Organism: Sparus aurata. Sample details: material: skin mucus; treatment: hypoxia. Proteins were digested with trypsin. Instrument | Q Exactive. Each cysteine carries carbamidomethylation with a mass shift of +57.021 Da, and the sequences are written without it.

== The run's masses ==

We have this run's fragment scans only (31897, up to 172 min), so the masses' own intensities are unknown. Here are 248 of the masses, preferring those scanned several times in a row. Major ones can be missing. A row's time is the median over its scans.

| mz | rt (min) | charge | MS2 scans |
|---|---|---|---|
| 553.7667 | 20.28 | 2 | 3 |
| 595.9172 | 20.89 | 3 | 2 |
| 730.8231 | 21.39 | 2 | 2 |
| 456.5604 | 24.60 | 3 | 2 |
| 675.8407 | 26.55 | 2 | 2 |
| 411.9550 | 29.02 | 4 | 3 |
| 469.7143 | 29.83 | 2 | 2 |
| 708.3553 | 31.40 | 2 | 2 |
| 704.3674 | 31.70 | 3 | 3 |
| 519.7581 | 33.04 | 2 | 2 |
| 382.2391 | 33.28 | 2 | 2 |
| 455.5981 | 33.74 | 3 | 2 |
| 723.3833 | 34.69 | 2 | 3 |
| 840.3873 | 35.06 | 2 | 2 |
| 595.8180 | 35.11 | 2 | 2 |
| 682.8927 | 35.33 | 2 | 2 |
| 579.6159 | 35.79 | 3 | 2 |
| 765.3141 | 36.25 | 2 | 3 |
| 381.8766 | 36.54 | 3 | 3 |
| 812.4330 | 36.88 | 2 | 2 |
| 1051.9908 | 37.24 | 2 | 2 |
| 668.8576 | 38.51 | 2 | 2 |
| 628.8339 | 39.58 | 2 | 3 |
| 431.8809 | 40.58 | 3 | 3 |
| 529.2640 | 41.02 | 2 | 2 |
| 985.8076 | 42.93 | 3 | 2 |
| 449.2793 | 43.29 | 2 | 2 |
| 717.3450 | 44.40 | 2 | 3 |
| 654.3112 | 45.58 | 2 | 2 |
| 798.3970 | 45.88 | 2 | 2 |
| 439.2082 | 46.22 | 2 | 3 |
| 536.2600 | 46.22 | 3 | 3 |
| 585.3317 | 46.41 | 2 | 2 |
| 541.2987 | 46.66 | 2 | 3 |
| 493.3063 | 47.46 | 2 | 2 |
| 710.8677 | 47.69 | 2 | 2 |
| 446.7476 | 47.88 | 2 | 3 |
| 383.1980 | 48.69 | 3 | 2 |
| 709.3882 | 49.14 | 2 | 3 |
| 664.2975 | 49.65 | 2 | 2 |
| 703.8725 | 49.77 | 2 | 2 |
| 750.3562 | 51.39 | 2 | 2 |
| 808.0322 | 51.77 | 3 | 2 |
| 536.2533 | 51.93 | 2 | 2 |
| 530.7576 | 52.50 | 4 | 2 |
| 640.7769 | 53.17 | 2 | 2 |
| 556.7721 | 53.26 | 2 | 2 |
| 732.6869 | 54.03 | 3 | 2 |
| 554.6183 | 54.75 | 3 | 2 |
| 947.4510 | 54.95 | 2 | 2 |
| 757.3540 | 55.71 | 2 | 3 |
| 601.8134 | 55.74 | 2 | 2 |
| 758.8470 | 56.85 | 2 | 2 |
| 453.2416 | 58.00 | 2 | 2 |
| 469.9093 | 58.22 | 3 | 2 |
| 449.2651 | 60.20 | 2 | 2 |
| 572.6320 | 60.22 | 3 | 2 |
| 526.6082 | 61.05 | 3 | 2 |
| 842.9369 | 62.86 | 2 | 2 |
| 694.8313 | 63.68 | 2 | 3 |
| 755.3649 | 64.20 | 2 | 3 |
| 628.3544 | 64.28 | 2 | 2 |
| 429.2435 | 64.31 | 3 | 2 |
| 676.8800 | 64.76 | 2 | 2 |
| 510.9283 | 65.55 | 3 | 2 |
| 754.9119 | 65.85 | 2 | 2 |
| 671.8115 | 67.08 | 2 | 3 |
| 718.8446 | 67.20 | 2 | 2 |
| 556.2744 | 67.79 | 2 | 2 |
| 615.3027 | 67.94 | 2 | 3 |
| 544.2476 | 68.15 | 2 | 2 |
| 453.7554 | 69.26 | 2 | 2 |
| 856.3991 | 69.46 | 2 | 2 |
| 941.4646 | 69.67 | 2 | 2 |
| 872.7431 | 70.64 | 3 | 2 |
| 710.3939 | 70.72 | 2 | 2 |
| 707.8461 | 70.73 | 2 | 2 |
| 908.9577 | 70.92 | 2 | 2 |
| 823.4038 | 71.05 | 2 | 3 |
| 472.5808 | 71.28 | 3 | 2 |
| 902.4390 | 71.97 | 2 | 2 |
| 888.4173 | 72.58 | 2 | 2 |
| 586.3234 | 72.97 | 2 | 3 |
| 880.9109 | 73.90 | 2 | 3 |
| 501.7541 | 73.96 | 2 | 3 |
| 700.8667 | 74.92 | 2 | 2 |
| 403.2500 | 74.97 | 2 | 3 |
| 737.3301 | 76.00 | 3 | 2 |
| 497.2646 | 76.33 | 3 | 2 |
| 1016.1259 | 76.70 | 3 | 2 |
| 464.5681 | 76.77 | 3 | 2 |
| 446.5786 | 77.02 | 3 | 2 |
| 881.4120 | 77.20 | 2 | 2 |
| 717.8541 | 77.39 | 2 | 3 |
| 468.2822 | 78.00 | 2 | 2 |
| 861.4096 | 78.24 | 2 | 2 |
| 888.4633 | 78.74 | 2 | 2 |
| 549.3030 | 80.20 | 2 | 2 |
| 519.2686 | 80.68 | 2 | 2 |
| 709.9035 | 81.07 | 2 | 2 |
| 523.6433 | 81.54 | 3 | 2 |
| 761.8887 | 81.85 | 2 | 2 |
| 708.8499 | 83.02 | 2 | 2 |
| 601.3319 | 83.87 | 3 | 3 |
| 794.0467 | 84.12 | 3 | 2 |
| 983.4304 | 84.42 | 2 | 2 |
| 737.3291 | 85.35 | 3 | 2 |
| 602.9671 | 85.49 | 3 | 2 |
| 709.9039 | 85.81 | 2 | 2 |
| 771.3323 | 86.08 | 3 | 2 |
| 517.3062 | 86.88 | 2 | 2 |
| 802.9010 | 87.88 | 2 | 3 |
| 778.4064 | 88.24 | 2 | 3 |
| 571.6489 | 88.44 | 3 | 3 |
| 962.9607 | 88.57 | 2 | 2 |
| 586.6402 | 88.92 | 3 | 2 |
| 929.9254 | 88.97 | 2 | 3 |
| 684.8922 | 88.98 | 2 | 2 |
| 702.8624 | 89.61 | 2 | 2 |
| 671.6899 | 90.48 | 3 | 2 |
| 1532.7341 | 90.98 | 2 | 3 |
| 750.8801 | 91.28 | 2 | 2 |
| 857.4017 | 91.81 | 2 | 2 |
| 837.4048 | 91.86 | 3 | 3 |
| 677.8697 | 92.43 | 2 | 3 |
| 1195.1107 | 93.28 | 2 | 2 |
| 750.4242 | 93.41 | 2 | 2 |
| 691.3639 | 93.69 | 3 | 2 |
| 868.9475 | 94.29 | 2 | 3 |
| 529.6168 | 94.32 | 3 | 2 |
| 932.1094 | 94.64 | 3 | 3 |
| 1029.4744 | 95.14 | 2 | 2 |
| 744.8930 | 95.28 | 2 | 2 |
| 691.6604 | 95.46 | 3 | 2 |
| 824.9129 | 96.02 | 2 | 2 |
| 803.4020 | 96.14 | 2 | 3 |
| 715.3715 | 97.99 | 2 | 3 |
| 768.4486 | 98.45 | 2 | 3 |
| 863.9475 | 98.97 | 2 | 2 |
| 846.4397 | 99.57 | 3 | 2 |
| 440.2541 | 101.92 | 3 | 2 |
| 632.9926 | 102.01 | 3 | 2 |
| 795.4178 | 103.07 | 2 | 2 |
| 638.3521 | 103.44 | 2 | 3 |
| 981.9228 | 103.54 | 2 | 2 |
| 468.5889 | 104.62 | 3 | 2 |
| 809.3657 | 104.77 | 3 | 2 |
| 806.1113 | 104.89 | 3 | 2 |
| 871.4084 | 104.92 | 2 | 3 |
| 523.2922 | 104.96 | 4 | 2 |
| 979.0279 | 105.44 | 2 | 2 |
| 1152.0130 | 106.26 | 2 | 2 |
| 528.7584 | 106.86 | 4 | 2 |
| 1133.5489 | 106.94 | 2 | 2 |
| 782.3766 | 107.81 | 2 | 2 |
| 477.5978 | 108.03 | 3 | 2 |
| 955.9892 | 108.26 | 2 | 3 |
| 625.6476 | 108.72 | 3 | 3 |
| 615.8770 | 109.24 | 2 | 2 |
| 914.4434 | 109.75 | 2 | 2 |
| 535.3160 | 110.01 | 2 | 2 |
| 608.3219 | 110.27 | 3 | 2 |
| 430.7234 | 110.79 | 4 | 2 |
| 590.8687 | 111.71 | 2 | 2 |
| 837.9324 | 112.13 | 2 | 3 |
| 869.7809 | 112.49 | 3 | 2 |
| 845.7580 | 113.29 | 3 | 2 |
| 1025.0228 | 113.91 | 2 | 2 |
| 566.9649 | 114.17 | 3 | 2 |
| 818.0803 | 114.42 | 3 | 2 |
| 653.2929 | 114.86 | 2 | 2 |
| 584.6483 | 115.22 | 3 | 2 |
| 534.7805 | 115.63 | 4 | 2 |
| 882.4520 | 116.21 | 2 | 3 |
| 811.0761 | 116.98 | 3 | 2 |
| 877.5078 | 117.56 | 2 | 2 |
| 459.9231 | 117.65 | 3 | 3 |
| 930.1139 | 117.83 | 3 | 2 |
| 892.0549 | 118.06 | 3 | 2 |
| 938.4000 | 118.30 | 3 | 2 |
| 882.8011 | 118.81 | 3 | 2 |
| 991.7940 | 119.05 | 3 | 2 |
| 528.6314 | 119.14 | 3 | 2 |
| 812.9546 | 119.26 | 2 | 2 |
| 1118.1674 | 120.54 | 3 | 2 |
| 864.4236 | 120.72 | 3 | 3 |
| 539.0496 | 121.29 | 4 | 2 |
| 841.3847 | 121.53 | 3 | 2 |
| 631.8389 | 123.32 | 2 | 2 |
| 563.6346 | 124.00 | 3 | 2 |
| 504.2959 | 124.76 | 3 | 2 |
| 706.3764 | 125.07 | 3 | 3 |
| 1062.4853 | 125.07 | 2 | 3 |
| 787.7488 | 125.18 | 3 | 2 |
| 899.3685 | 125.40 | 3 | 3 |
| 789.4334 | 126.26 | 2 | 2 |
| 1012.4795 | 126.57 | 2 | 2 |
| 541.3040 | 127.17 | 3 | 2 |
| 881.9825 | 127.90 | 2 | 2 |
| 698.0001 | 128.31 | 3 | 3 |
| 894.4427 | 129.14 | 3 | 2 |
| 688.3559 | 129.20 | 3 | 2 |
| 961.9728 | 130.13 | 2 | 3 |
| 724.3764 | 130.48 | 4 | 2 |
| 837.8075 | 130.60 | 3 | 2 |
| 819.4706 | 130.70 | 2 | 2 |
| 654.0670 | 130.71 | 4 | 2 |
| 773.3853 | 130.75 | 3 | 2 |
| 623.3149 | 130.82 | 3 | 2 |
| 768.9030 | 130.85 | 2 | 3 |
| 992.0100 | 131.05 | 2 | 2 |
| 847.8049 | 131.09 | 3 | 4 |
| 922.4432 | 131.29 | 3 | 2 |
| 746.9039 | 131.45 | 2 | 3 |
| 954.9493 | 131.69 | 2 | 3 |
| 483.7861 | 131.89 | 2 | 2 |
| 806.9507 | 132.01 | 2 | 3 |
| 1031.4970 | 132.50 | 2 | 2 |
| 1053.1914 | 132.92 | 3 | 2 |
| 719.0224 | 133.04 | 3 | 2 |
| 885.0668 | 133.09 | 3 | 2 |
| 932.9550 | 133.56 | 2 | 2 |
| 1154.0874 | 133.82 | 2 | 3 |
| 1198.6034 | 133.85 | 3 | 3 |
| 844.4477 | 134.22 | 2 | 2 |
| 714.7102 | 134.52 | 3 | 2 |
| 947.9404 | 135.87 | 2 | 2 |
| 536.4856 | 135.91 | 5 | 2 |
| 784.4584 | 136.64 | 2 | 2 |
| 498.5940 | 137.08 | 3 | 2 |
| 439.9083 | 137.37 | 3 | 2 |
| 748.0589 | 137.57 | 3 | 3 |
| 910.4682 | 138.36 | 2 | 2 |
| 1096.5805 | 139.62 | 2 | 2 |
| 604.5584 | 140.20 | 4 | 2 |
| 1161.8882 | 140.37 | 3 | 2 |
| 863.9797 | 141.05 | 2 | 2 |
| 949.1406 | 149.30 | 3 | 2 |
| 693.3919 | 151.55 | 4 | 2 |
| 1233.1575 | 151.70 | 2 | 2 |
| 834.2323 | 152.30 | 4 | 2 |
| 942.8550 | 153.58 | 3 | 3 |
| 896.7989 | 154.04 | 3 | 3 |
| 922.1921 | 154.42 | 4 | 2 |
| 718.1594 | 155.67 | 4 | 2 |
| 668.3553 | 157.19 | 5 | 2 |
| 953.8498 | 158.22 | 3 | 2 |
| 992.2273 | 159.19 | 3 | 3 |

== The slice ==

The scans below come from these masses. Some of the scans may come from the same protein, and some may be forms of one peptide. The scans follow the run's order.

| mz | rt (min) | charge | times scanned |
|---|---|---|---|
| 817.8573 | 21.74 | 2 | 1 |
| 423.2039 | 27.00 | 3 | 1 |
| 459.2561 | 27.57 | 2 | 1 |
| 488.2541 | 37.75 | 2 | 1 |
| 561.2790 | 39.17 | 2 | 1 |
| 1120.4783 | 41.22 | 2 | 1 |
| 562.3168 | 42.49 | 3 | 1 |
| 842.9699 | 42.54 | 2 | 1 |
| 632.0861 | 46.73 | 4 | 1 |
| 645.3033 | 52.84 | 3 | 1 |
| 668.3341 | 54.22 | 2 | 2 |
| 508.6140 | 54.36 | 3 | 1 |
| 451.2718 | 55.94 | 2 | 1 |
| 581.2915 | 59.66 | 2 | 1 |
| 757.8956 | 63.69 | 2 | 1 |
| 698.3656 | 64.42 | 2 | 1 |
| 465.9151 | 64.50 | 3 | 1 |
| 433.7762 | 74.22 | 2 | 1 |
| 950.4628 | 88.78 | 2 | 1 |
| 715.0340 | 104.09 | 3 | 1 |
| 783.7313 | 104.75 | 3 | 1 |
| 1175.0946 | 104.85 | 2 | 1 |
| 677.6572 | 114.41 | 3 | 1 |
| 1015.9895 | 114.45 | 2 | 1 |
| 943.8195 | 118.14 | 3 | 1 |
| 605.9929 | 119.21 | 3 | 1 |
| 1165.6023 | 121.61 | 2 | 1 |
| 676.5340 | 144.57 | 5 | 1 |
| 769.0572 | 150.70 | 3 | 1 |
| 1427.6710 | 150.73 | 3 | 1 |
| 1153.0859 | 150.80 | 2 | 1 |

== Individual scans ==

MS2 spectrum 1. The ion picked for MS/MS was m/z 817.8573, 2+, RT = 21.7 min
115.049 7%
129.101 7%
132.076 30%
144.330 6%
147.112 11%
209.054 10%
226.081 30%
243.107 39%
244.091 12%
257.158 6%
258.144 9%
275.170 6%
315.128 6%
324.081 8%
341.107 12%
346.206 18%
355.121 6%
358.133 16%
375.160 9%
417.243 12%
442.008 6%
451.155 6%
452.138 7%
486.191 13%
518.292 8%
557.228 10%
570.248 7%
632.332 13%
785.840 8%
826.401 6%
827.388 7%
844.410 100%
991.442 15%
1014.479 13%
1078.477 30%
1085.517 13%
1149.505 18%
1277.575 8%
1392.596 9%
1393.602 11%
Ions assigned: 147.112 (y1 +K), 275.170 (y2 +Q), 346.206 (y3 +A), 417.243 (y4 +A), 518.292 (y5 +T), 632.332 (y6 +N), 844.410 (y8 +PD), 991.442 (y9 +M(ox)), 1078.477 (y10 +S), 1149.505 (y11 +A), 1277.575 (y12 +Q), 1392.596 (y13 +D), 243.107 (b2 +NQ), 358.133 (b3 +D), 486.191 (b4 +Q), 557.228 (b5 +A), 129.101 (y1-H2O), 257.158 (y2-H2O), 258.144 (y2-NH3), 826.401 (y8-H2O), 827.388 (y8-NH3), 1014.479 (y10-CH4SO), 1085.517 (y11-CH4SO), 226.081 (b2-NH3), 341.107 (b3-NH3), 244.091 (int. QD), 315.128 (int. DQA), 570.248 (int. PDNTAA), 1393.602 (y13 iso1)
Putative IDs:
1. NQDQASM(ox)PDNTAAQK	99%
Protein: Myosin-10-like (myh14, A0A671X426)

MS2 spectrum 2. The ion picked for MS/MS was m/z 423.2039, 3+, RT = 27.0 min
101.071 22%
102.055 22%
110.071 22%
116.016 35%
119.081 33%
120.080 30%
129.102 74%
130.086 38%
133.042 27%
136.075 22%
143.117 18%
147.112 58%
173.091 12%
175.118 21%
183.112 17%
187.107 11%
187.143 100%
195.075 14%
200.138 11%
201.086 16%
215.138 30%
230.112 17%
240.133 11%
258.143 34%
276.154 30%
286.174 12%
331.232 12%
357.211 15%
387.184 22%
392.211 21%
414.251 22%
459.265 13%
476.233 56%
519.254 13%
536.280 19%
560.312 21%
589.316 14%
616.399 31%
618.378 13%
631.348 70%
Ions assigned: 147.112 (y1 +K), 276.154 (y2 +E), 476.233 (y4 +AE), 589.316 (y5 +L), 519.254 (b4), 129.102 (y1-H2O), 130.086 (y1-NH3), 258.143 (y2-H2O), 387.184 (y3-H2O), 101.071 (imm. Q), 102.055 (imm. E), 120.080 (imm. F), 133.042 (imm. C(cam))
Putative IDs:
1. KFDQCLAEEK	99%
Protein: Myosin-10-like (myh14, A0A671X426)
Probable second peptide in the scan: TLATGLNR [z=2] - 175.118 (y1), 215.138 (b2), 286.174 (b3), 459.265 (y4), 560.312 (y5), 631.348 (y6)

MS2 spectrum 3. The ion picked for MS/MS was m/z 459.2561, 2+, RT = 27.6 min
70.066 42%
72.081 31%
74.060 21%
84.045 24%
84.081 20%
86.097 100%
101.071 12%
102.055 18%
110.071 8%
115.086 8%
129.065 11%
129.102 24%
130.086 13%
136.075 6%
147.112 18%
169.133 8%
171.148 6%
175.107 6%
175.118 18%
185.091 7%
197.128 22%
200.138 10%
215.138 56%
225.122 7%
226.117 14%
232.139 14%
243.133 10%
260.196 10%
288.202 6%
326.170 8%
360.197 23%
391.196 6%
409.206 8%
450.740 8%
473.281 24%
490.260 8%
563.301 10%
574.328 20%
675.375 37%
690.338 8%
Ions assigned: 175.118 (y1 +R), 232.139 (y2 +G), 360.197 (y3 +Q), 473.281 (y4 +L), 574.328 (y5 +T), 675.375 (y6 +T), 243.133 (b2 +EI), 225.122 (b2-H2O), 326.170 (b3-H2O), 102.055 (a1), 215.138 (a2), 450.740 (parent-NH3 2+), 74.060 (imm. T), 84.045 (imm. E-H2O), 86.097 (imm. L/I), 101.071 (imm. Q)
Putative IDs:
1. EITTLQGR	99%
Protein: Myosin-10-like (myh14, A0A671X426)

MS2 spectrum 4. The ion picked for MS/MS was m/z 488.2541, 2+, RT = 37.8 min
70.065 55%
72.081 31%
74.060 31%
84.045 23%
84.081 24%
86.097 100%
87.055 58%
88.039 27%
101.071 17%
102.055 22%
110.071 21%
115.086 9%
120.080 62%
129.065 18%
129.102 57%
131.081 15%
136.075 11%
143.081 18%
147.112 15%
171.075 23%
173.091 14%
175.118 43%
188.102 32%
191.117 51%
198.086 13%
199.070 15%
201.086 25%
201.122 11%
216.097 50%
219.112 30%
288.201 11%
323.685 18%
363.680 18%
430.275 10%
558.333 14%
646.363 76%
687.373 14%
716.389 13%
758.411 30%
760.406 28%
Ions assigned: 175.118 (y1 +R), 288.201 (y2 +L), 646.363 (y5 +PNF), 323.685 (y5 2+), 760.406 (y6 +N), 216.097 (b2 +NT), 198.086 (b2-H2O), 199.070 (b2-NH3), 87.055 (a1), 188.102 (a2), 70.065 (imm. P), 74.060 (imm. T), 86.097 (imm. L/I), 120.080 (imm. F)
Putative IDs:
1. NTNPNFLR	98%
Protein: Myosin-10-like (myh14, A0A671X426)

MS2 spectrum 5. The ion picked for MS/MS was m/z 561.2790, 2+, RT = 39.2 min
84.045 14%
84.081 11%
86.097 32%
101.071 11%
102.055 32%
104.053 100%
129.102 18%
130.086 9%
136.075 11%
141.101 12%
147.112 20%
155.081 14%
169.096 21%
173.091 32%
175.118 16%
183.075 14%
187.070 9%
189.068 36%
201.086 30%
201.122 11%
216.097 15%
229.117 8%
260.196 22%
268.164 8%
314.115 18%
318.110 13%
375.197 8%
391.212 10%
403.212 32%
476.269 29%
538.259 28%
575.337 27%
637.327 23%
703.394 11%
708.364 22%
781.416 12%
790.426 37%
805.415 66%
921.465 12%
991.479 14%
Ions assigned: 147.112 (y1 +K), 260.196 (y2 +L), 476.269 (y4 +SE), 575.337 (y5 +V), 703.394 (y6 +Q), 790.426 (y7 +S), 921.465 (y8 +M), 201.086 (b2 +EA), 129.102 (y1-H2O), 130.086 (y1-NH3), 183.075 (b2-H2O), 314.115 (b3-H2O), 102.055 (a1), 173.091 (a2), 216.097 (int. SQ), 84.045 (imm. E-H2O), 84.081 (imm. K-NH3), 86.097 (imm. L/I), 101.071 (imm. Q), 104.053 (imm. M)
Putative IDs:
1. EAMSQVSELK	99%
Protein: Myosin-10-like (myh14, A0A671X426)

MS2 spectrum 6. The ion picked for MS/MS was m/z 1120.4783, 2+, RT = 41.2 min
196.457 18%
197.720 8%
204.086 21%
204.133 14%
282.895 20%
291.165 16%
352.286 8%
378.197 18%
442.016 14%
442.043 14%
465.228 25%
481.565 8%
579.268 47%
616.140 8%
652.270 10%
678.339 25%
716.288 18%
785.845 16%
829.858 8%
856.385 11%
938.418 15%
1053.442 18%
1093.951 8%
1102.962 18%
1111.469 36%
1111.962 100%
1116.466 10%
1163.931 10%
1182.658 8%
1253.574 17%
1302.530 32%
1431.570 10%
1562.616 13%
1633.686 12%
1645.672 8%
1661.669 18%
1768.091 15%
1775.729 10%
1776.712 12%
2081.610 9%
Ions assigned: 204.133 (y2 +GK), 291.165 (y3 +S), 378.197 (y4 +S), 465.228 (y5 +S), 579.268 (y6 +N), 678.339 (y7 +V), 938.418 (y9 +EM), 1053.442 (y10 +D), 856.385 (b7), 1116.466 (b9 +EM), 1302.530 (b11 +AD), 1431.570 (b12 +E), 716.288 (b12 2+), 1562.616 (b13 +M), 1661.669 (b14 +V), 1775.729 (b15 +N), 1633.686 (a14), 1111.469 (parent-H2O 2+), 1111.962 (parent-NH3 2+)
Putative IDs:
1. QAQQERDEMADEMVNSSSGK	99%
Protein: Myosin-10-like (myh14, A0A671X426)

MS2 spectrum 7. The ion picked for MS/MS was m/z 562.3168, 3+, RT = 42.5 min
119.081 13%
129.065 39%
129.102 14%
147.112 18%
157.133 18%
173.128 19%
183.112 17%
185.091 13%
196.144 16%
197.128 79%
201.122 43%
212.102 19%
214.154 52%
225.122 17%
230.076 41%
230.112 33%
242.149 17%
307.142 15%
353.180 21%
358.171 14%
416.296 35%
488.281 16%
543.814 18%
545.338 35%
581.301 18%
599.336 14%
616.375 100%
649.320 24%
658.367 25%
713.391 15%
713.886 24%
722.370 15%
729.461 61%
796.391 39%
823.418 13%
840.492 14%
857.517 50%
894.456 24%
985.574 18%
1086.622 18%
Ions assigned: 147.112 (y1 +K), 416.296 (y3 +LR), 545.338 (y4 +E), 616.375 (y5 +A), 729.461 (y6 +L), 857.517 (y7 +Q), 985.574 (y8 +Q), 1086.622 (y9 +T), 543.814 (y9 2+), 658.367 (y11 2+ +TQ), 242.149 (b2 +QI), 129.102 (y1-H2O), 840.492 (y7-NH3), 599.336 (y10-NH3 2+), 713.391 (y12-H2O 2+), 713.886 (y12-NH3 2+), 225.122 (b2-NH3), 353.180 (b3-NH3), 581.301 (b5-H2O), 214.154 (a2), 212.102 (int. QT-H2O), 230.112 (int. QT), 358.171 (int. QTQ)
Putative IDs:
1. QIQTQTQQLAELRK	99%
Protein: Myosin-10-like (myh14, A0A671X426)

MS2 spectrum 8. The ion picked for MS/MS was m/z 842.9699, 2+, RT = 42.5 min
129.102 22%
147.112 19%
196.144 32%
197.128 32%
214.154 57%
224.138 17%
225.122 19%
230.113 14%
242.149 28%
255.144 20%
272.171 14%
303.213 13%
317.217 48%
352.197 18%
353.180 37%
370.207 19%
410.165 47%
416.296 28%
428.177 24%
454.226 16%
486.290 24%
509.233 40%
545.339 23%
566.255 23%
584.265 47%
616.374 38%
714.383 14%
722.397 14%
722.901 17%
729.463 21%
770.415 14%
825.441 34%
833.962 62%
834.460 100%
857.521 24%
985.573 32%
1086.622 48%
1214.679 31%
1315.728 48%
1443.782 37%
The same neutral mass as scan 7, in a different charge state and at about the same time. Recurring here: scan 7's y1, y3, y4, y5, y6, y7, y8 and y9.
Ions assigned: 147.112 (y1 +K), 303.213 (y2 +R), 416.296 (y3 +L), 545.339 (y4 +E), 616.374 (y5 +A), 729.463 (y6 +L), 857.521 (y7 +Q), 985.573 (y8 +Q), 1086.622 (y9 +T), 1214.679 (y10 +Q), 1315.728 (y11 +T), 1443.782 (y12 +Q), 722.397 (y12 2+), 242.149 (b2 +QI), 370.207 (b3 +Q), 129.102 (y1-H2O), 224.138 (b2-H2O), 225.122 (b2-NH3), 352.197 (b3-H2O), 353.180 (b3-NH3), 454.226 (b4-NH3), 214.154 (a2), 833.962 (parent-H2O 2+), 834.460 (parent-NH3 2+), 230.113 (int. QT), 722.901 (y12 2+ iso1)
Putative IDs:
1. QIQTQTQQLAELRK	99%
Protein: Myosin-10-like (myh14, A0A671X426)

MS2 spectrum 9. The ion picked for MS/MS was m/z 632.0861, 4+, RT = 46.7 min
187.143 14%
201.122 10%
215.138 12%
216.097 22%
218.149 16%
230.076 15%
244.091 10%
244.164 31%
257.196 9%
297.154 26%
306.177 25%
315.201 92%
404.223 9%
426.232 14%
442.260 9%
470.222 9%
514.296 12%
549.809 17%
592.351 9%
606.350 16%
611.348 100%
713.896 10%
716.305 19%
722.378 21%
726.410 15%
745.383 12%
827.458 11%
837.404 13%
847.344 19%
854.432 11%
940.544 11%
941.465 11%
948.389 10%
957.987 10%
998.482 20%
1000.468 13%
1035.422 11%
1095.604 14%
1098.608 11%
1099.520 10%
Ions assigned: 218.149 (y2 +AK), 315.201 (y3 +P), 514.296 (y5 +AQ), 611.348 (y6 +P), 306.177 (y6 2+), 854.432 (y8 +DQ), 941.465 (y9 +S), 998.482 (y10 +G), 257.196 (b2 +KK), 726.410 (b7), 827.458 (b8 +T), 940.544 (b9 +L), 1098.608 (b11 +TG), 549.809 (b11 2+), 606.350 (b12 2+ +I), 713.896 (b14 2+ +SQ), 957.987 (b19 2+), 201.122 (y2-NH3), 426.232 (y4-NH3), 722.378 (y7-NH3), 837.404 (y8-NH3), 187.143 (int. TL-CO), 215.138 (int. TL), 216.097 (int. SQ), 244.091 (int. DQ), 297.154 (int. QPA), 470.222 (int. PSEGV)
Putative IDs:
1. KKPSEGVTLTGISQTGSDQPAQPAK	99%
Protein: Protein kinase C and casein kinase substrate in neurons 2 (PACSIN2, A0A671VY08)

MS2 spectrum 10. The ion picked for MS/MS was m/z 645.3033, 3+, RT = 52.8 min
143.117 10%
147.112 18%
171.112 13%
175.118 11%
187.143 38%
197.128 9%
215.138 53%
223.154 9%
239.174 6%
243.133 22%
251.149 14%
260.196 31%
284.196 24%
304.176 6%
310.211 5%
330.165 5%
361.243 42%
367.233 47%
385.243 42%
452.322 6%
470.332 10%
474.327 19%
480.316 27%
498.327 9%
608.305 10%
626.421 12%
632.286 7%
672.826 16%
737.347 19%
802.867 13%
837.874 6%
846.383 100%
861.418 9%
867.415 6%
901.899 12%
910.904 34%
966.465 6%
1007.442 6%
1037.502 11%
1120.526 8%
Ions assigned: 175.118 (y1 +R), 608.305 (y9 2+), 672.826 (y10 2+ +E), 737.347 (y11 2+ +E), 802.867 (y12 2+ +M), 846.383 (y13 2+ +S), 910.904 (y14 2+ +E), 243.133 (b2 +IE), 330.165 (b3 +S), 837.874 (y13-NH3 2+), 901.899 (y14-H2O 2+), 215.138 (a2)
Putative IDs:
1. IESMEEQLEQERQER	99%
Protein: Myosin-10-like (myh14, A0A671X426)

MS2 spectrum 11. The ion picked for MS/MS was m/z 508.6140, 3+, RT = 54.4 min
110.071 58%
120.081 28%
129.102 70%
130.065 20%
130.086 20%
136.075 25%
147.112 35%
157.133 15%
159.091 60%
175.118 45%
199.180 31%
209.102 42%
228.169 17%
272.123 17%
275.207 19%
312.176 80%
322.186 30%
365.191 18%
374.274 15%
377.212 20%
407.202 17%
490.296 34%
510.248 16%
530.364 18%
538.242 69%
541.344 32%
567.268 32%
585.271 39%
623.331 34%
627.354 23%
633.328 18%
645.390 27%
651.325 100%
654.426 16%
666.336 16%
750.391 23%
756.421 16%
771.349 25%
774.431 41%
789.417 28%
Ions assigned: 147.112 (y1 +K), 275.207 (y2 +K), 374.274 (y3 +V), 530.364 (y5 +GV), 645.390 (y6 +D), 774.431 (y7 +E), 407.202 (b3 +RYS), 538.242 (b4 +M), 651.325 (b5 +L), 750.391 (b6 +V), 129.102 (y1-H2O), 130.086 (y1-NH3), 756.421 (y7-H2O), 567.268 (b10-NH3 2+), 510.248 (a4), 623.331 (a5), 272.123 (int. DGV), 136.075 (imm. Y)
Putative IDs:
1. RYSMLVEDGVVKK	99%
Protein: Peroxiredoxin-5 (PRDX5, G0T336)
Probable second peptide in the scan: RALTVLNQHLTTR [z=3] - 175.118 (y1), 377.212 (y3), 490.296 (y4), 541.344 (b5), 627.354 (y5), 654.426 (b6)

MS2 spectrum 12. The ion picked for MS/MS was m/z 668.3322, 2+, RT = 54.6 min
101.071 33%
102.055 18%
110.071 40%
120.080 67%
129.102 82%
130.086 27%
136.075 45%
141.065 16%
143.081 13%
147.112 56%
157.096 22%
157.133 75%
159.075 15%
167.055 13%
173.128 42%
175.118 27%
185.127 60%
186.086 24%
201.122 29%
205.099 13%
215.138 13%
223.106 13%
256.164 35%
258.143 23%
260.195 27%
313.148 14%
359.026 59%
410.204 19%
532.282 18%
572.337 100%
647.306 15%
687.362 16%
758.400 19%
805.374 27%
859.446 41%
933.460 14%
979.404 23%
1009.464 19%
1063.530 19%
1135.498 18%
Ions assigned: 147.112 (y1 +K), 260.195 (y2 +L), 572.337 (y5 +PSQ), 687.362 (y6 +D), 758.400 (y7 +A), 859.446 (y8 +T), 1063.530 (y10 +GF), 186.086 (b3 +GGA), 129.102 (y1-H2O), 130.086 (y1-NH3), 313.148 (int. PSQ), 101.071 (imm. Q), 120.080 (imm. F)
Putative IDs:
1. GGASGFTADPSQLK	99%
Protein: Membrane-associated guanylate kinase, WW and PDZ domain-containing protein 3 (MAGI3, A0A671YK62)

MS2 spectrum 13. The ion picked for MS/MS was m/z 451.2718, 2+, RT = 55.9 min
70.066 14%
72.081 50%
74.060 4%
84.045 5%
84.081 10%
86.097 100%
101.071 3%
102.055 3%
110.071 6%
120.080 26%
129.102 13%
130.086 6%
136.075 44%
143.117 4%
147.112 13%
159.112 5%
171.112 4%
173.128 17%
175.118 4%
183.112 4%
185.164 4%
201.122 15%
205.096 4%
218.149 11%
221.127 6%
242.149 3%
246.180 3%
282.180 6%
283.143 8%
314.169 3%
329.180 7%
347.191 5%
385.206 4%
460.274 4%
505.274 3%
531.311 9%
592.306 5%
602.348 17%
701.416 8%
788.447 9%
Ions assigned: 147.112 (y1 +K), 218.149 (y2 +A), 347.191 (y3 +E), 460.274 (y4 +L), 531.311 (y5 +A), 602.348 (y6 +A), 701.416 (y7 +V), 788.447 (y8 +S), 201.122 (b2 +LS), 129.102 (y1-H2O), 130.086 (y1-NH3), 329.180 (y3-H2O), 183.112 (b2-H2O), 282.180 (b3-H2O), 173.128 (a2), 143.117 (int. VA-CO), 171.112 (int. VA), 242.149 (int. VAA), 314.169 (int. ALE), 385.206 (int. AALE), 72.081 (imm. V), 84.045 (imm. E-H2O), 84.081 (imm. K-NH3), 86.097 (imm. L/I), 102.055 (imm. E)
Putative IDs:
1. LSVAALEAK	99%
Protein: Myosin-10-like (myh14, A0A671X426)

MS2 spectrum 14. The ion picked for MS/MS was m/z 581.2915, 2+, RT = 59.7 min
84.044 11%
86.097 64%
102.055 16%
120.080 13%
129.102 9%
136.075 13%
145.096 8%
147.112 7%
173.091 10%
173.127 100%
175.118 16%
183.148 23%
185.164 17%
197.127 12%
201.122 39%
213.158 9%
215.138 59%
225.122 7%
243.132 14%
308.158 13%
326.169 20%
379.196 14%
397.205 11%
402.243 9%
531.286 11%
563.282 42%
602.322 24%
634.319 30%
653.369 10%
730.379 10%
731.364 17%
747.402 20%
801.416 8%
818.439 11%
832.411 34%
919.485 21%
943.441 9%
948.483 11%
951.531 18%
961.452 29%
Ions assigned: 175.118 (y1 +R), 402.243 (y3 +NL), 531.286 (y4 +E), 602.322 (y5 +A), 731.364 (y6 +E), 832.411 (y7 +T), 961.452 (y8 +E), 201.122 (b2 +SL), 943.441 (y8-H2O), 173.127 (a2), 84.044 (imm. E-H2O), 86.097 (imm. L/I), 102.055 (imm. E)
Putative IDs:
1. SLETEAENLR	99%
Protein: Myosin-10-like (myh14, A0A671X426)
Probable second peptide in the scan: EITALAPSTMK [z=2] - 147.112 (y1), 243.132 (b2), 379.196 (y3), 563.282 (y5), 634.319 (y6), 747.402 (y7), 818.439 (y8), 919.485 (y9)

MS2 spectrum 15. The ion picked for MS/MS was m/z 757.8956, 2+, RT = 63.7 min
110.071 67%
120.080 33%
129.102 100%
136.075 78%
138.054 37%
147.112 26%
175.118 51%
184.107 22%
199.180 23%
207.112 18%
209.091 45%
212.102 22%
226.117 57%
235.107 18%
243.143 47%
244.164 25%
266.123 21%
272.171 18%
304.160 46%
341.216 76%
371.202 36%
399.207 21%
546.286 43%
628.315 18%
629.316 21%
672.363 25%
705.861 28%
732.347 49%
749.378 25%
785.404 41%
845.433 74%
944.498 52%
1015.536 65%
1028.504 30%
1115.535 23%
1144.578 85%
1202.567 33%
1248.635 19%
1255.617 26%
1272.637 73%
Ions assigned: 175.118 (y1 +R), 304.160 (y2 +E), 546.286 (y4 +LE), 732.347 (y6 +AD), 845.433 (y7 +I), 944.498 (y8 +V), 1015.536 (y9 +A), 1144.578 (y10 +E), 1272.637 (y11 +Q), 243.143 (b2 +NK), 371.202 (b3 +Q), 1255.617 (y11-NH3), 226.117 (b2-NH3), 749.378 (parent-NH3 2+)
Putative IDs:
1. NKQEAVIADLEER	99%
Protein: Myosin-10-like (myh14, A0A671X426)
Probable second peptide in the scan: LAQSSGWGVMVSHR [z=2] - 399.207 (y3), 629.316 (y5), 785.404 (y7), 1028.504 (y9), 1115.535 (y10), 1202.567 (y11)

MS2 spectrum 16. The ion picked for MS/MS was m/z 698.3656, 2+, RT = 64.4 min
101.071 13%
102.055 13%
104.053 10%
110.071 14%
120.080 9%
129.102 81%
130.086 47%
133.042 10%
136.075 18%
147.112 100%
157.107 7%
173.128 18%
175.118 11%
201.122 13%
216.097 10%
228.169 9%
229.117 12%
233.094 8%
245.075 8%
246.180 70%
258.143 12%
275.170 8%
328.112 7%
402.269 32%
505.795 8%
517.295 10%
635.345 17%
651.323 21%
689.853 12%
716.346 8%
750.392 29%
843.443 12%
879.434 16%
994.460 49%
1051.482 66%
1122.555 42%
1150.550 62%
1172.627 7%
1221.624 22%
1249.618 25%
Against scan 11, the neutral mass is about 128.10 Da lighter. Recurring here: scan 11's b5, b6 and y1. Moved by the same mass: scan 11's y5 to 402.269 (y4 here), y6 to 517.295 (y5 here).
Ions assigned: 147.112 (y1 +K), 246.180 (y2 +V), 402.269 (y4 +GV), 517.295 (y5 +D), 651.323 (b5), 750.392 (b6 +V), 879.434 (b7 +E), 994.460 (b8 +D), 1051.482 (b9 +G), 1150.550 (b10 +V), 1249.618 (b11 +V), 129.102 (y1-H2O), 130.086 (y1-NH3), 228.169 (y2-H2O), 1122.555 (a10), 1221.624 (a11), 689.853 (parent-NH3 2+), 201.122 (int. VE-CO), 229.117 (int. VE), 245.075 (int. ED), 102.055 (imm. E), 104.053 (imm. M), 136.075 (imm. Y)
Putative IDs:
1. RYSMLVEDGVVK	99%
Protein: Peroxiredoxin-5 (PRDX5, G0T336)

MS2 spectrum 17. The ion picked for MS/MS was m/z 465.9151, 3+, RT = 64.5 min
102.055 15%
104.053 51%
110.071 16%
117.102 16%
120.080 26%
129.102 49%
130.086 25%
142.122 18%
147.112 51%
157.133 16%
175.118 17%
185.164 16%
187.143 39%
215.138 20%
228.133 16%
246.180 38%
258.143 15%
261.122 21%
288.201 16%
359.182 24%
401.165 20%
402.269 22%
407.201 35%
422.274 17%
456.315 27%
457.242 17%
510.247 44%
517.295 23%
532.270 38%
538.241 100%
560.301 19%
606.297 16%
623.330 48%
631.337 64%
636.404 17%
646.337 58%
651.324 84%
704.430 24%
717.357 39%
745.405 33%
Same neutral mass as scan 16, in a different charge state and at about the same time. Recurring here: that scan's b5, y1, y2, y4 and y5.
Ions assigned: 147.112 (y1 +K), 246.180 (y2 +V), 402.269 (y4 +GV), 517.295 (y5 +D), 646.337 (y6 +E), 745.405 (y7 +V), 407.201 (b3 +RYS), 538.241 (b4 +M), 651.324 (b5 +L), 129.102 (y1-H2O), 130.086 (y1-NH3), 510.247 (a4), 623.330 (a5), 401.165 (int. VEDG), 102.055 (imm. E), 104.053 (imm. M)
Putative IDs:
1. RYSMLVEDGVVK	99%
Protein: Peroxiredoxin-5 (PRDX5, G0T336)
Probable second peptide in the scan: KPPVLTMADAVQK [z=3] - 422.274 (b4), 560.301 (y5), 631.337 (y6), 636.404 (b6)

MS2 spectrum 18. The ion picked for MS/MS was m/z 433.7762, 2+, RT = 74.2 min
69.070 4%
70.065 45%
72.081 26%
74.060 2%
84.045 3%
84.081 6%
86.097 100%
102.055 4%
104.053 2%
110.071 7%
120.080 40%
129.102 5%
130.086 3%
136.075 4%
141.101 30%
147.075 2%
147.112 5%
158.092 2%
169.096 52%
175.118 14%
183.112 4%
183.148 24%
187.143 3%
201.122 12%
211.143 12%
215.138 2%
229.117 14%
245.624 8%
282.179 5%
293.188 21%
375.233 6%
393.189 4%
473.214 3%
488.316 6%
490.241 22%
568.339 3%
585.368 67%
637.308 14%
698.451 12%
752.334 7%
Ions assigned: 175.118 (y1 +R), 375.233 (y3 +SL), 488.316 (y4 +L), 585.368 (y5 +P), 293.188 (y5 2+), 698.451 (y6 +L), 169.096 (b2 +AP), 282.179 (b3 +L), 158.092 (y1-NH3), 568.339 (y5-NH3), 141.101 (a2), 183.112 (int. LS-H2O), 183.148 (int. PL-CO), 201.122 (int. LS), 211.143 (int. PL), 70.065 (imm. P), 86.097 (imm. L/I)
Putative IDs:
1. APLPLSLR	99%
Protein: Myosin-10-like (myh14, A0A671X426)

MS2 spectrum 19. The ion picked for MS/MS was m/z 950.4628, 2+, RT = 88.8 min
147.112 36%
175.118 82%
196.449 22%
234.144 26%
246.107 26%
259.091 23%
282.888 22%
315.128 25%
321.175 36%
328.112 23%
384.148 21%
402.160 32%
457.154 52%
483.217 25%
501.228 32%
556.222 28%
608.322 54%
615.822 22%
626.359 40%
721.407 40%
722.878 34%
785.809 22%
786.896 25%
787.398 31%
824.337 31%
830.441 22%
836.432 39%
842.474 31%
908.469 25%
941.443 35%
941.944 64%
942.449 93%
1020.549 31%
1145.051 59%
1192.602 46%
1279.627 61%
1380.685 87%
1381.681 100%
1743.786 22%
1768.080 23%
Ions assigned: 147.112 (y1 +K), 234.144 (y2 +S), 321.175 (y3 +S), 608.322 (y6 +SSL), 721.407 (y7 +I), 836.432 (y8 +D), 1020.549 (y10 +LA), 1192.602 (y12 +GD), 1279.627 (y13 +S), 1380.685 (y14 +T), 246.107 (b3 +TGS), 315.128 (b4-H2O), 402.160 (b5-H2O), 501.228 (b6-H2O), 941.443 (parent-NH3 2+), 941.944 (parent-NH3 2+ iso1), 942.449 (parent-NH3 2+ iso2), 1381.681 (y14 iso1)
Putative IDs:
1. TGSSSVTSGDLADISSLSSK as its M+1 isotope	90%

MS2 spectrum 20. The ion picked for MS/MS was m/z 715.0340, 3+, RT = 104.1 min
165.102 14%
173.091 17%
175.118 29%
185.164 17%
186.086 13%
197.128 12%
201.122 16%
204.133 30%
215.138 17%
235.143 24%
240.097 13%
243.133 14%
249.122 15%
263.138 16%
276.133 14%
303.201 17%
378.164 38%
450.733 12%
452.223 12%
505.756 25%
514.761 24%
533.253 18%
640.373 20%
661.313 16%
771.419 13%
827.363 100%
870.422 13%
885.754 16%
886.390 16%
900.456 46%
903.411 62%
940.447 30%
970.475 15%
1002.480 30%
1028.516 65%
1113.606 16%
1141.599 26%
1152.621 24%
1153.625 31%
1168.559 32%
Ions assigned: 204.133 (y2 +GK), 303.201 (y3 +V), 533.253 (y5 +DD), 661.313 (y6 +Q), 903.411 (y8 +NQ), 1002.480 (y9 +V), 640.373 (b5), 771.419 (b6 +M), 900.456 (b7 +E), 450.733 (b7 2+), 1028.516 (b8 +Q), 514.761 (b8 2+), 1141.599 (b9 +L), 970.475 (b16 2+), 886.390 (y8-NH3), 505.756 (b8-H2O 2+), 1113.606 (a9), 215.138 (int. LE-CO), 243.133 (int. LE)
Putative IDs:
1. QLRLEMEQLVNQQDDVGK	99%
Protein: Myosin-10-like (myh14, A0A671X426)

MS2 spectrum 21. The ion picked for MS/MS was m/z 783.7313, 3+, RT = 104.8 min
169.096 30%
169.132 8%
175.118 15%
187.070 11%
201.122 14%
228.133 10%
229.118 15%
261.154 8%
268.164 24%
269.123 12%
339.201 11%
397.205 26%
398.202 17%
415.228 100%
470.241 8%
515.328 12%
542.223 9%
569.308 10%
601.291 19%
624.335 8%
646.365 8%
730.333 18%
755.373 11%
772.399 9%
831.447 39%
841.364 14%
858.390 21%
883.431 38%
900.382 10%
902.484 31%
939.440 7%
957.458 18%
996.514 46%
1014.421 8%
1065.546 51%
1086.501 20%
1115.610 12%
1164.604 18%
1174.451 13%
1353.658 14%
Ions assigned: 261.154 (y2 +NK), 415.228 (y4 +PG), 601.291 (y6 +GE), 730.333 (y7 +E), 858.390 (y8 +Q), 957.458 (y9 +V), 1086.501 (y10 +E), 1353.658 (y13 +PAV), 470.241 (b4), 569.308 (b5 +V), 755.373 (b7 +GE), 883.431 (b8 +Q), 996.514 (b9 +L), 1164.604 (b11 +PA), 398.202 (y4-NH3), 841.364 (y8-NH3), 939.440 (y9-H2O), 169.096 (int. PA), 187.070 (int. GE), 201.122 (int. VE-CO), 228.133 (int. QV), 229.118 (int. VE), 268.164 (int. PAV), 269.123 (int. PGN), 339.201 (int. PIQ), 397.205 (int. PAVE), 624.335 (int. PIQVGE)
Putative IDs:
1. MPIQVGEQLPAVEVQEGEPGNK	99%
Protein: Peroxiredoxin-5 (PRDX5, G0T336)

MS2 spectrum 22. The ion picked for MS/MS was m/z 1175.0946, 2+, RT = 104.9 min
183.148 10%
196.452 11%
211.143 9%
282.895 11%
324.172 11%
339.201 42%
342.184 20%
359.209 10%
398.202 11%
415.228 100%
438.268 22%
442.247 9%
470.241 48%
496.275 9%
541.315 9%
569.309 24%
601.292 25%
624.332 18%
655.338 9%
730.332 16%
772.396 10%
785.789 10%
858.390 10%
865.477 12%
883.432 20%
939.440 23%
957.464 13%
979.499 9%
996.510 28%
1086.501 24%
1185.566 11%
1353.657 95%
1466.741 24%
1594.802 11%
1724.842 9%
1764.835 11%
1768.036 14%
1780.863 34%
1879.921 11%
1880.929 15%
The same neutral mass as scan 21, at another charge and at about the same time. The peaks in common include scan 21's b9, y4, y6, y7, y8, y9, y10 and y13.
Ions assigned: 415.228 (y4), 601.292 (y6 +GE), 730.332 (y7 +E), 858.390 (y8 +Q), 957.464 (y9 +V), 1086.501 (y10 +E), 1185.566 (y11 +V), 1353.657 (y13 +PA), 1466.741 (y14 +L), 1594.802 (y15 +Q), 1780.863 (y17 +GE), 1879.921 (y18 +V), 342.184 (b3 +MPI), 470.241 (b4 +Q), 569.309 (b5 +V), 883.432 (b8 +GEQ), 996.510 (b9 +L), 398.202 (y4-NH3), 939.440 (y9-H2O), 324.172 (b3-H2O), 442.247 (a4), 541.315 (a5), 183.148 (int. PI-CO), 211.143 (int. PI), 339.201 (int. PIQ), 438.268 (int. PIQV), 496.275 (int. PAVEV), 624.332 (int. PIQVGE), 1880.929 (y18 iso1)
Putative IDs:
1. MPIQVGEQLPAVEVQEGEPGNK	99%
Protein: Peroxiredoxin-5 (PRDX5, G0T336)

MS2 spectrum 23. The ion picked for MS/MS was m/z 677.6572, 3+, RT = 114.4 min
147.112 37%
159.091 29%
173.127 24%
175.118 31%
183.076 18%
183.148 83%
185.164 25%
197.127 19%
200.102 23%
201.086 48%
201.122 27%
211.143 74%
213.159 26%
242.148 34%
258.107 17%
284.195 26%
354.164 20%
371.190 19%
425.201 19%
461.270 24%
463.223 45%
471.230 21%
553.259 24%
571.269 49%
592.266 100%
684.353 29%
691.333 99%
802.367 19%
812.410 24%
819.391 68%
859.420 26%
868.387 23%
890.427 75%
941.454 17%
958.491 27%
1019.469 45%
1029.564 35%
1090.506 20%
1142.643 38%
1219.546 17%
Ions assigned: 175.118 (y1 +R), 463.223 (y4 +NSS), 592.266 (y5 +E), 691.333 (y6 +V), 819.391 (y7 +Q), 890.427 (y8 +A), 1019.469 (y9 +E), 1090.506 (y10 +A), 1219.546 (y11 +E), 242.148 (b2 +QL), 371.190 (b3 +E), 571.269 (b5 +AE), 684.353 (b6 +L), 812.410 (b7 +Q), 941.454 (b8 +E), 802.367 (y7-NH3), 354.164 (b3-NH3), 425.201 (b4-NH3), 553.259 (b5-H2O), 183.076 (int. EA-H2O), 200.102 (int. AQ), 201.086 (int. EA), 258.107 (int. QE)
Putative IDs:
1. QLEAELQEAEAQVENSSR	99%
Protein: Myosin-10-like (myh14, A0A671X426)

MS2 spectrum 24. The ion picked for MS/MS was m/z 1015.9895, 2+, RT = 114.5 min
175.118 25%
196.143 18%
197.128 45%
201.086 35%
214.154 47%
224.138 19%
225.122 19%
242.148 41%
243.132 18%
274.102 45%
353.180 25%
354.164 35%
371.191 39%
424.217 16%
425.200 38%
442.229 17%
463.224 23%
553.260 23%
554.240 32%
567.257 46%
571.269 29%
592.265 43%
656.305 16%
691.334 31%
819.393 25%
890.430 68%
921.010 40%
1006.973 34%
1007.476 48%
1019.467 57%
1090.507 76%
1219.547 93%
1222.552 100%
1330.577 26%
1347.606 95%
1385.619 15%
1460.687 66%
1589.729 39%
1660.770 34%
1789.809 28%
Same neutral mass as scan 23, in a different charge state and at about the same time. Recurring here: that scan's y4, y5, y6, y7, y8, y9, y10 and y11.
Ions assigned: 175.118 (y1 +R), 463.224 (y4 +NSS), 592.265 (y5 +E), 691.334 (y6 +V), 819.393 (y7 +Q), 890.430 (y8 +A), 1019.467 (y9 +E), 1090.507 (y10 +A), 1219.547 (y11 +E), 1347.606 (y12 +Q), 1460.687 (y13 +L), 1589.729 (y14 +E), 1660.770 (y15 +A), 1789.809 (y16 +E), 242.148 (b2 +QL), 371.191 (b3 +E), 442.229 (b4 +A), 571.269 (b5 +E), 1330.577 (y12-NH3), 224.138 (b2-H2O), 225.122 (b2-NH3), 353.180 (b3-H2O), 354.164 (b3-NH3), 424.217 (b4-H2O), 425.200 (b4-NH3), 553.260 (b5-H2O), 554.240 (b5-NH3), 214.154 (a2), 1006.973 (parent-H2O 2+), 201.086 (int. EA), 243.132 (int. LE), 1007.476 (parent-H2O 2+ iso1)
Putative IDs:
1. QLEAELQEAEAQVENSSR	99%
Protein: Myosin-10-like (myh14, A0A671X426)

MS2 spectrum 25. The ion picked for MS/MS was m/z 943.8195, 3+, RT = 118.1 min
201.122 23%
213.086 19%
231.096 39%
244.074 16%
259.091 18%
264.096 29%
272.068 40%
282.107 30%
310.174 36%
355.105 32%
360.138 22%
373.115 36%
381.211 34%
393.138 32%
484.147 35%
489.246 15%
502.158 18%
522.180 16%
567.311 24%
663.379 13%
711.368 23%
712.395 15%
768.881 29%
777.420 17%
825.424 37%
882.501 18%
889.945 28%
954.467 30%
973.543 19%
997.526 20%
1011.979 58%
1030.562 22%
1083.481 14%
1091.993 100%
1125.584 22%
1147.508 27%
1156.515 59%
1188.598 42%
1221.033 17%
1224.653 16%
Ions assigned: 663.379 (y7), 777.420 (y8 +N), 973.543 (y10 +PV), 1030.562 (y11 +G), 712.395 (b6), 882.501 (b8 +GL), 997.526 (b9 +D), 1125.584 (b10 +Q), 1224.653 (b11 +V), 201.122 (a2)
Putative IDs:
1. EVDRIVGLDQVSTGENSGPVNFGAAGLK	90%
Protein: a variant or close relative of Myosin-10-like (myh14, A0A671X426)

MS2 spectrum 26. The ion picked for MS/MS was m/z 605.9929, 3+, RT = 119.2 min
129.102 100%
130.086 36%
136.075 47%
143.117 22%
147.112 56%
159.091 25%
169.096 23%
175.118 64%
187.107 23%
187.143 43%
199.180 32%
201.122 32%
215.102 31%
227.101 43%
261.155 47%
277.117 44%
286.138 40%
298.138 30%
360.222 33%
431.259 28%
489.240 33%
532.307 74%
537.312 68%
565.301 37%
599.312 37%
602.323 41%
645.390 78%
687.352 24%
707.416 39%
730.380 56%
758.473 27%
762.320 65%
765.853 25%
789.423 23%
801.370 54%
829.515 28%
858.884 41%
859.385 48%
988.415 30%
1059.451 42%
Ions assigned: 175.118 (y1 +R), 489.240 (y4 +QGE), 602.323 (y5 +L), 730.380 (y6 +Q)
Putative IDs:
1. MALQVETLTVQLQGER	90%
Protein: Myosin-10-like (myh14, A0A671X426)
Probable second peptide in the scan: KWDTCAPEAILTAVGGK [z=3] - 147.112 (y1), 261.155 (y3), 360.222 (y4), 431.259 (y5), 532.307 (y6), 645.390 (y7), 758.473 (y8), 762.320 (b6), 829.515 (y9), 988.415 (b8), 1059.451 (b9)

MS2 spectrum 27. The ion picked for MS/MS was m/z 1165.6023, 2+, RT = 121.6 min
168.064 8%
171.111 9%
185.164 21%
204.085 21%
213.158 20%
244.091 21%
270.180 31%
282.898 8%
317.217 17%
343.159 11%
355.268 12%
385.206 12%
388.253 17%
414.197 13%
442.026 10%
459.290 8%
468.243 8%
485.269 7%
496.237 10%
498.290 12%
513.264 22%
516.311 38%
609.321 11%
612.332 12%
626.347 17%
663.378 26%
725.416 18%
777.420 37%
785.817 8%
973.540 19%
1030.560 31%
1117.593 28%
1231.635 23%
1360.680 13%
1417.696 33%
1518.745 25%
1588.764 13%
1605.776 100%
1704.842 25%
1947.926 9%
Compared with scan 25, the neutral mass is about 499.25 Da lighter. Recurring here: that scan's y7, y8, y10 and y11. Moved by the same mass: scan 25's b9 to 498.290 (b5 here), b10 to 626.347 (b6 here), b11 to 725.416 (b7 here).
Ions assigned: 317.217 (y3 +GLK), 388.253 (y4 +A), 459.290 (y5 +A), 516.311 (y6 +G), 663.378 (y7 +F), 777.420 (y8 +N), 973.540 (y10 +PV), 1030.560 (y11 +G), 1117.593 (y12 +S), 1231.635 (y13 +N), 1360.680 (y14 +E), 1417.696 (y15 +G), 1518.745 (y16 +T), 1605.776 (y17 +S), 1704.842 (y18 +V), 1947.926 (y20 +DQ), 213.158 (b2 +IV), 270.180 (b3 +G), 498.290 (b5 +LD), 626.347 (b6 +Q), 725.416 (b7 +V), 1588.764 (y17-NH3), 609.321 (b6-NH3), 185.164 (a2), 171.111 (int. GL), 244.091 (int. DQ), 343.159 (int. DQV), 385.206 (int. VGLD), 414.197 (int. GLDQ)
Putative IDs:
1. IVGLDQVSTGENSGPVNFGAAGLK	99%
Protein: Myosin-10-like (myh14, A0A671X426)

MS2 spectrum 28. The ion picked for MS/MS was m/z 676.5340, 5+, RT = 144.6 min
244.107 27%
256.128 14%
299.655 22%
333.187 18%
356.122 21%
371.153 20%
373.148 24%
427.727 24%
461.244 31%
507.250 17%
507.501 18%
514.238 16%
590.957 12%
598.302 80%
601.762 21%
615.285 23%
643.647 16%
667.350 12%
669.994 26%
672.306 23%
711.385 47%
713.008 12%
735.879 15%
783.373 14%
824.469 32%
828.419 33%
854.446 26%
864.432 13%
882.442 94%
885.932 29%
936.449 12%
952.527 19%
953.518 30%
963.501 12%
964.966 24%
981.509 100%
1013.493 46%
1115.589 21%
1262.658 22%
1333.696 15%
Ions assigned: -
Putative IDs: unassigned

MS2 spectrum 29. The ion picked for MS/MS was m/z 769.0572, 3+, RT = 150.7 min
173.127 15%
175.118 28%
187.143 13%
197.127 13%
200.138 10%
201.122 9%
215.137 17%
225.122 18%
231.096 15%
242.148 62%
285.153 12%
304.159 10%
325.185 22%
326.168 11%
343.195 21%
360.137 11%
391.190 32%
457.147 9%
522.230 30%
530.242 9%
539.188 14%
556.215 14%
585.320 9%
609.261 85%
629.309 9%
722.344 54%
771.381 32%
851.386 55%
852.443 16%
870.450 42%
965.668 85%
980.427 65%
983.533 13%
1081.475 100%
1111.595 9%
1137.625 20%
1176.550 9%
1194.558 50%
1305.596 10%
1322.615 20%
Ions assigned: 175.118 (y1 +R), 304.159 (y2 +E), 391.190 (y3 +S), 522.230 (y4 +M), 609.261 (y5 +S), 722.344 (y6 +L), 851.386 (y7 +E), 980.427 (y8 +E), 1081.475 (y9 +T), 1194.558 (y10 +L), 1322.615 (y11 +Q), 242.148 (b2 +IQ), 343.195 (b3 +T), 585.320 (b5 +LE), 771.381 (b7 +AD), 870.450 (b8 +V), 983.533 (b9 +L), 1111.595 (b10 +Q), 1176.550 (y10-H2O), 1305.596 (y11-NH3), 225.122 (b2-NH3), 325.185 (b3-H2O), 326.168 (b3-NH3), 852.443 (b8-H2O), 173.127 (int. LS-CO), 187.143 (int. TL-CO), 197.127 (int. TL-H2O), 201.122 (int. LS), 215.137 (int. TL), 231.096 (int. TE), 360.137 (int. TEE)
Putative IDs:
1. IQTLEADVLQLTEELSMSER	99%
Protein: Myosin-10-like (myh14, A0A671X426)

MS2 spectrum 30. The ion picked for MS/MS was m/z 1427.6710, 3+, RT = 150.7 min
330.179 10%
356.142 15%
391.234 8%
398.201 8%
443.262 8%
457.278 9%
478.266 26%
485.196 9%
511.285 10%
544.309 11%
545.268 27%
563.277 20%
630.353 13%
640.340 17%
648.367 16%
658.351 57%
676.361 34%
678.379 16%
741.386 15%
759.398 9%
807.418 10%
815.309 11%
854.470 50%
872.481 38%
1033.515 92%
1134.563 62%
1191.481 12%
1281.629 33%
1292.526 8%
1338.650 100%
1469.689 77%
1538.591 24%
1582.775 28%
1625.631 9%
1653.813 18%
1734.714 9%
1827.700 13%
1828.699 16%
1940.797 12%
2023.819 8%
Ions assigned: 391.234 (y3 +MLK), 478.266 (y4 +S), 678.379 (y6 +SL), 807.418 (y7 +E), 1033.515 (y9 +PE), 1134.563 (y10 +T), 1281.629 (y11 +F), 1338.650 (y12 +G), 1469.689 (y13 +M), 1582.775 (y14 +I), 1653.813 (y15 +A), 563.277 (b6), 676.361 (b7 +I), 872.481 (b9 +PV), 545.268 (b6-H2O), 658.351 (b7-H2O), 854.470 (b9-H2O), 648.367 (a7), 356.142 (int. PEE), 485.196 (int. PGQSD)
Putative IDs:
1. FLTGGSIPVPGQSDSENFTQTMDSMAIMGFTPEESLSMLK	90%
Protein: Myosin-10-like (myh14, A0A671X426)

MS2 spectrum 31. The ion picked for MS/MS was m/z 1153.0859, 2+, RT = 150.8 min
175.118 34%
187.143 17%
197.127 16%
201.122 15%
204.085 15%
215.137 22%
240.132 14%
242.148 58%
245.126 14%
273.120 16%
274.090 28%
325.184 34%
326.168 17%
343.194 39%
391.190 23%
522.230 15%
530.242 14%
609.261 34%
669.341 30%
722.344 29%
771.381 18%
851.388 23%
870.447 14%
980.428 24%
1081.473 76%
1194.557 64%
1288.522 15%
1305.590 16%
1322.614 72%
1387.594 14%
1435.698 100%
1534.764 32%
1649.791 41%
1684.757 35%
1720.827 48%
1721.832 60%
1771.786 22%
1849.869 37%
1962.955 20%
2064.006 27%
Same neutral mass as scan 29, at another charge and at about the same time. Recurring here: that scan's y4, y5, y6, y7, y8, y9, y10 and y11.
Ions assigned: 175.118 (y1 +R), 391.190 (y3 +SE), 522.230 (y4 +M), 609.261 (y5 +S), 722.344 (y6 +L), 851.388 (y7 +E), 980.428 (y8 +E), 1081.473 (y9 +T), 1194.557 (y10 +L), 1322.614 (y11 +Q), 1435.698 (y12 +L), 1534.764 (y13 +V), 1649.791 (y14 +D), 1720.827 (y15 +A), 1849.869 (y16 +E), 1962.955 (y17 +L), 2064.006 (y18 +T), 242.148 (b2 +IQ), 343.194 (b3 +T), 771.381 (b7), 870.447 (b8 +V), 1305.590 (y11-NH3), 325.184 (b3-H2O), 326.168 (b3-NH3), 187.143 (int. TL-CO), 197.127 (int. TL-H2O), 201.122 (int. LS), 215.137 (int. TL), 1721.832 (y15 iso1)
Putative IDs:
1. IQTLEADVLQLTEELSMSER	99%
Protein: Myosin-10-like (myh14, A0A671X426)

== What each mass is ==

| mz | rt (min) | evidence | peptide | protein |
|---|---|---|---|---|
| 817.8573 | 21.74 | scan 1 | NQDQASM(ox)PDNTAAQK | myh14 |
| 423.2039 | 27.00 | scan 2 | KFDQCLAEEK | myh14 |
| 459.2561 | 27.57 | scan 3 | EITTLQGR | myh14 |
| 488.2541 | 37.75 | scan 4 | NTNPNFLR | myh14 |
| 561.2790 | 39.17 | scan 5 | EAMSQVSELK | myh14 |
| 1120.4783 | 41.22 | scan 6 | QAQQERDEMADEMVNSSSGK | myh14 |
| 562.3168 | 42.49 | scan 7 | QIQTQTQQLAELRK | myh14 |
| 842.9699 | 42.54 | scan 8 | QIQTQTQQLAELRK | myh14 |
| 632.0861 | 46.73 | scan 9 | KKPSEGVTLTGISQTGSDQPAQPAK | PACSIN2 |
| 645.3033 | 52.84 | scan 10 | IESMEEQLEQERQER | myh14 |
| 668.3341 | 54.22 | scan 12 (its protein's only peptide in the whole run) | GGASGFTADPSQLK | MAGI3 (rests on one peptide) |
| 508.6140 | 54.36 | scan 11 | RYSMLVEDGVVKK | PRDX5 |
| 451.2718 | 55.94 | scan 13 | LSVAALEAK | myh14 |
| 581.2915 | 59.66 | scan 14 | SLETEAENLR | myh14 |
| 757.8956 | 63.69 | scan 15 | NKQEAVIADLEER | myh14 |
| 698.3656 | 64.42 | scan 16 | RYSMLVEDGVVK | PRDX5 |
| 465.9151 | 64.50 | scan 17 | RYSMLVEDGVVK | PRDX5 |
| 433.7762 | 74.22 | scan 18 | APLPLSLR | myh14 |
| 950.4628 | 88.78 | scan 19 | TGSSSVTSGDLADISSLSSK as its M+1 isotope | - |
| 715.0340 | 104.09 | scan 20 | QLRLEMEQLVNQQDDVGK | myh14 |
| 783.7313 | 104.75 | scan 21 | MPIQVGEQLPAVEVQEGEPGNK | PRDX5 |
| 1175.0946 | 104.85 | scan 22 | MPIQVGEQLPAVEVQEGEPGNK | PRDX5 |
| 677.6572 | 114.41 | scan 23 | QLEAELQEAEAQVENSSR | myh14 |
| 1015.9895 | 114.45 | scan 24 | QLEAELQEAEAQVENSSR | myh14 |
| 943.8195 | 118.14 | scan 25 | EVDRIVGLDQVSTGENSGPVNFGAAGLK | a variant or close relative of myh14 |
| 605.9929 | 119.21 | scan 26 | MALQVETLTVQLQGER | myh14 |
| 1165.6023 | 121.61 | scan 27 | IVGLDQVSTGENSGPVNFGAAGLK | myh14 |
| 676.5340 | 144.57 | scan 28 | unknown | - |
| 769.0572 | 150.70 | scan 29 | IQTLEADVLQLTEELSMSER | myh14 |
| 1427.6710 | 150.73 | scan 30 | FLTGGSIPVPGQSDSENFTQTMDSMAIMGFTPEESLSMLK | myh14 |
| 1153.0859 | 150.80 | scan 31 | IQTLEADVLQLTEELSMSER | myh14 |

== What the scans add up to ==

- Scans 1, 2, 3, 4, 5, 6, 7, 8, 10, 13, 14, 15, 18, 20, 23, 24, 25, 26, 27, 29, 30 and 31: 19 peptides of Myosin-10-like (myh14, A0A671X426) or of its close relatives.
- Scans 11, 16, 17, 21 and 22: 3 peptides of Peroxiredoxin-5 (PRDX5, G0T336). These scans cover residues 29-50 and 156-168 of its 190 residues.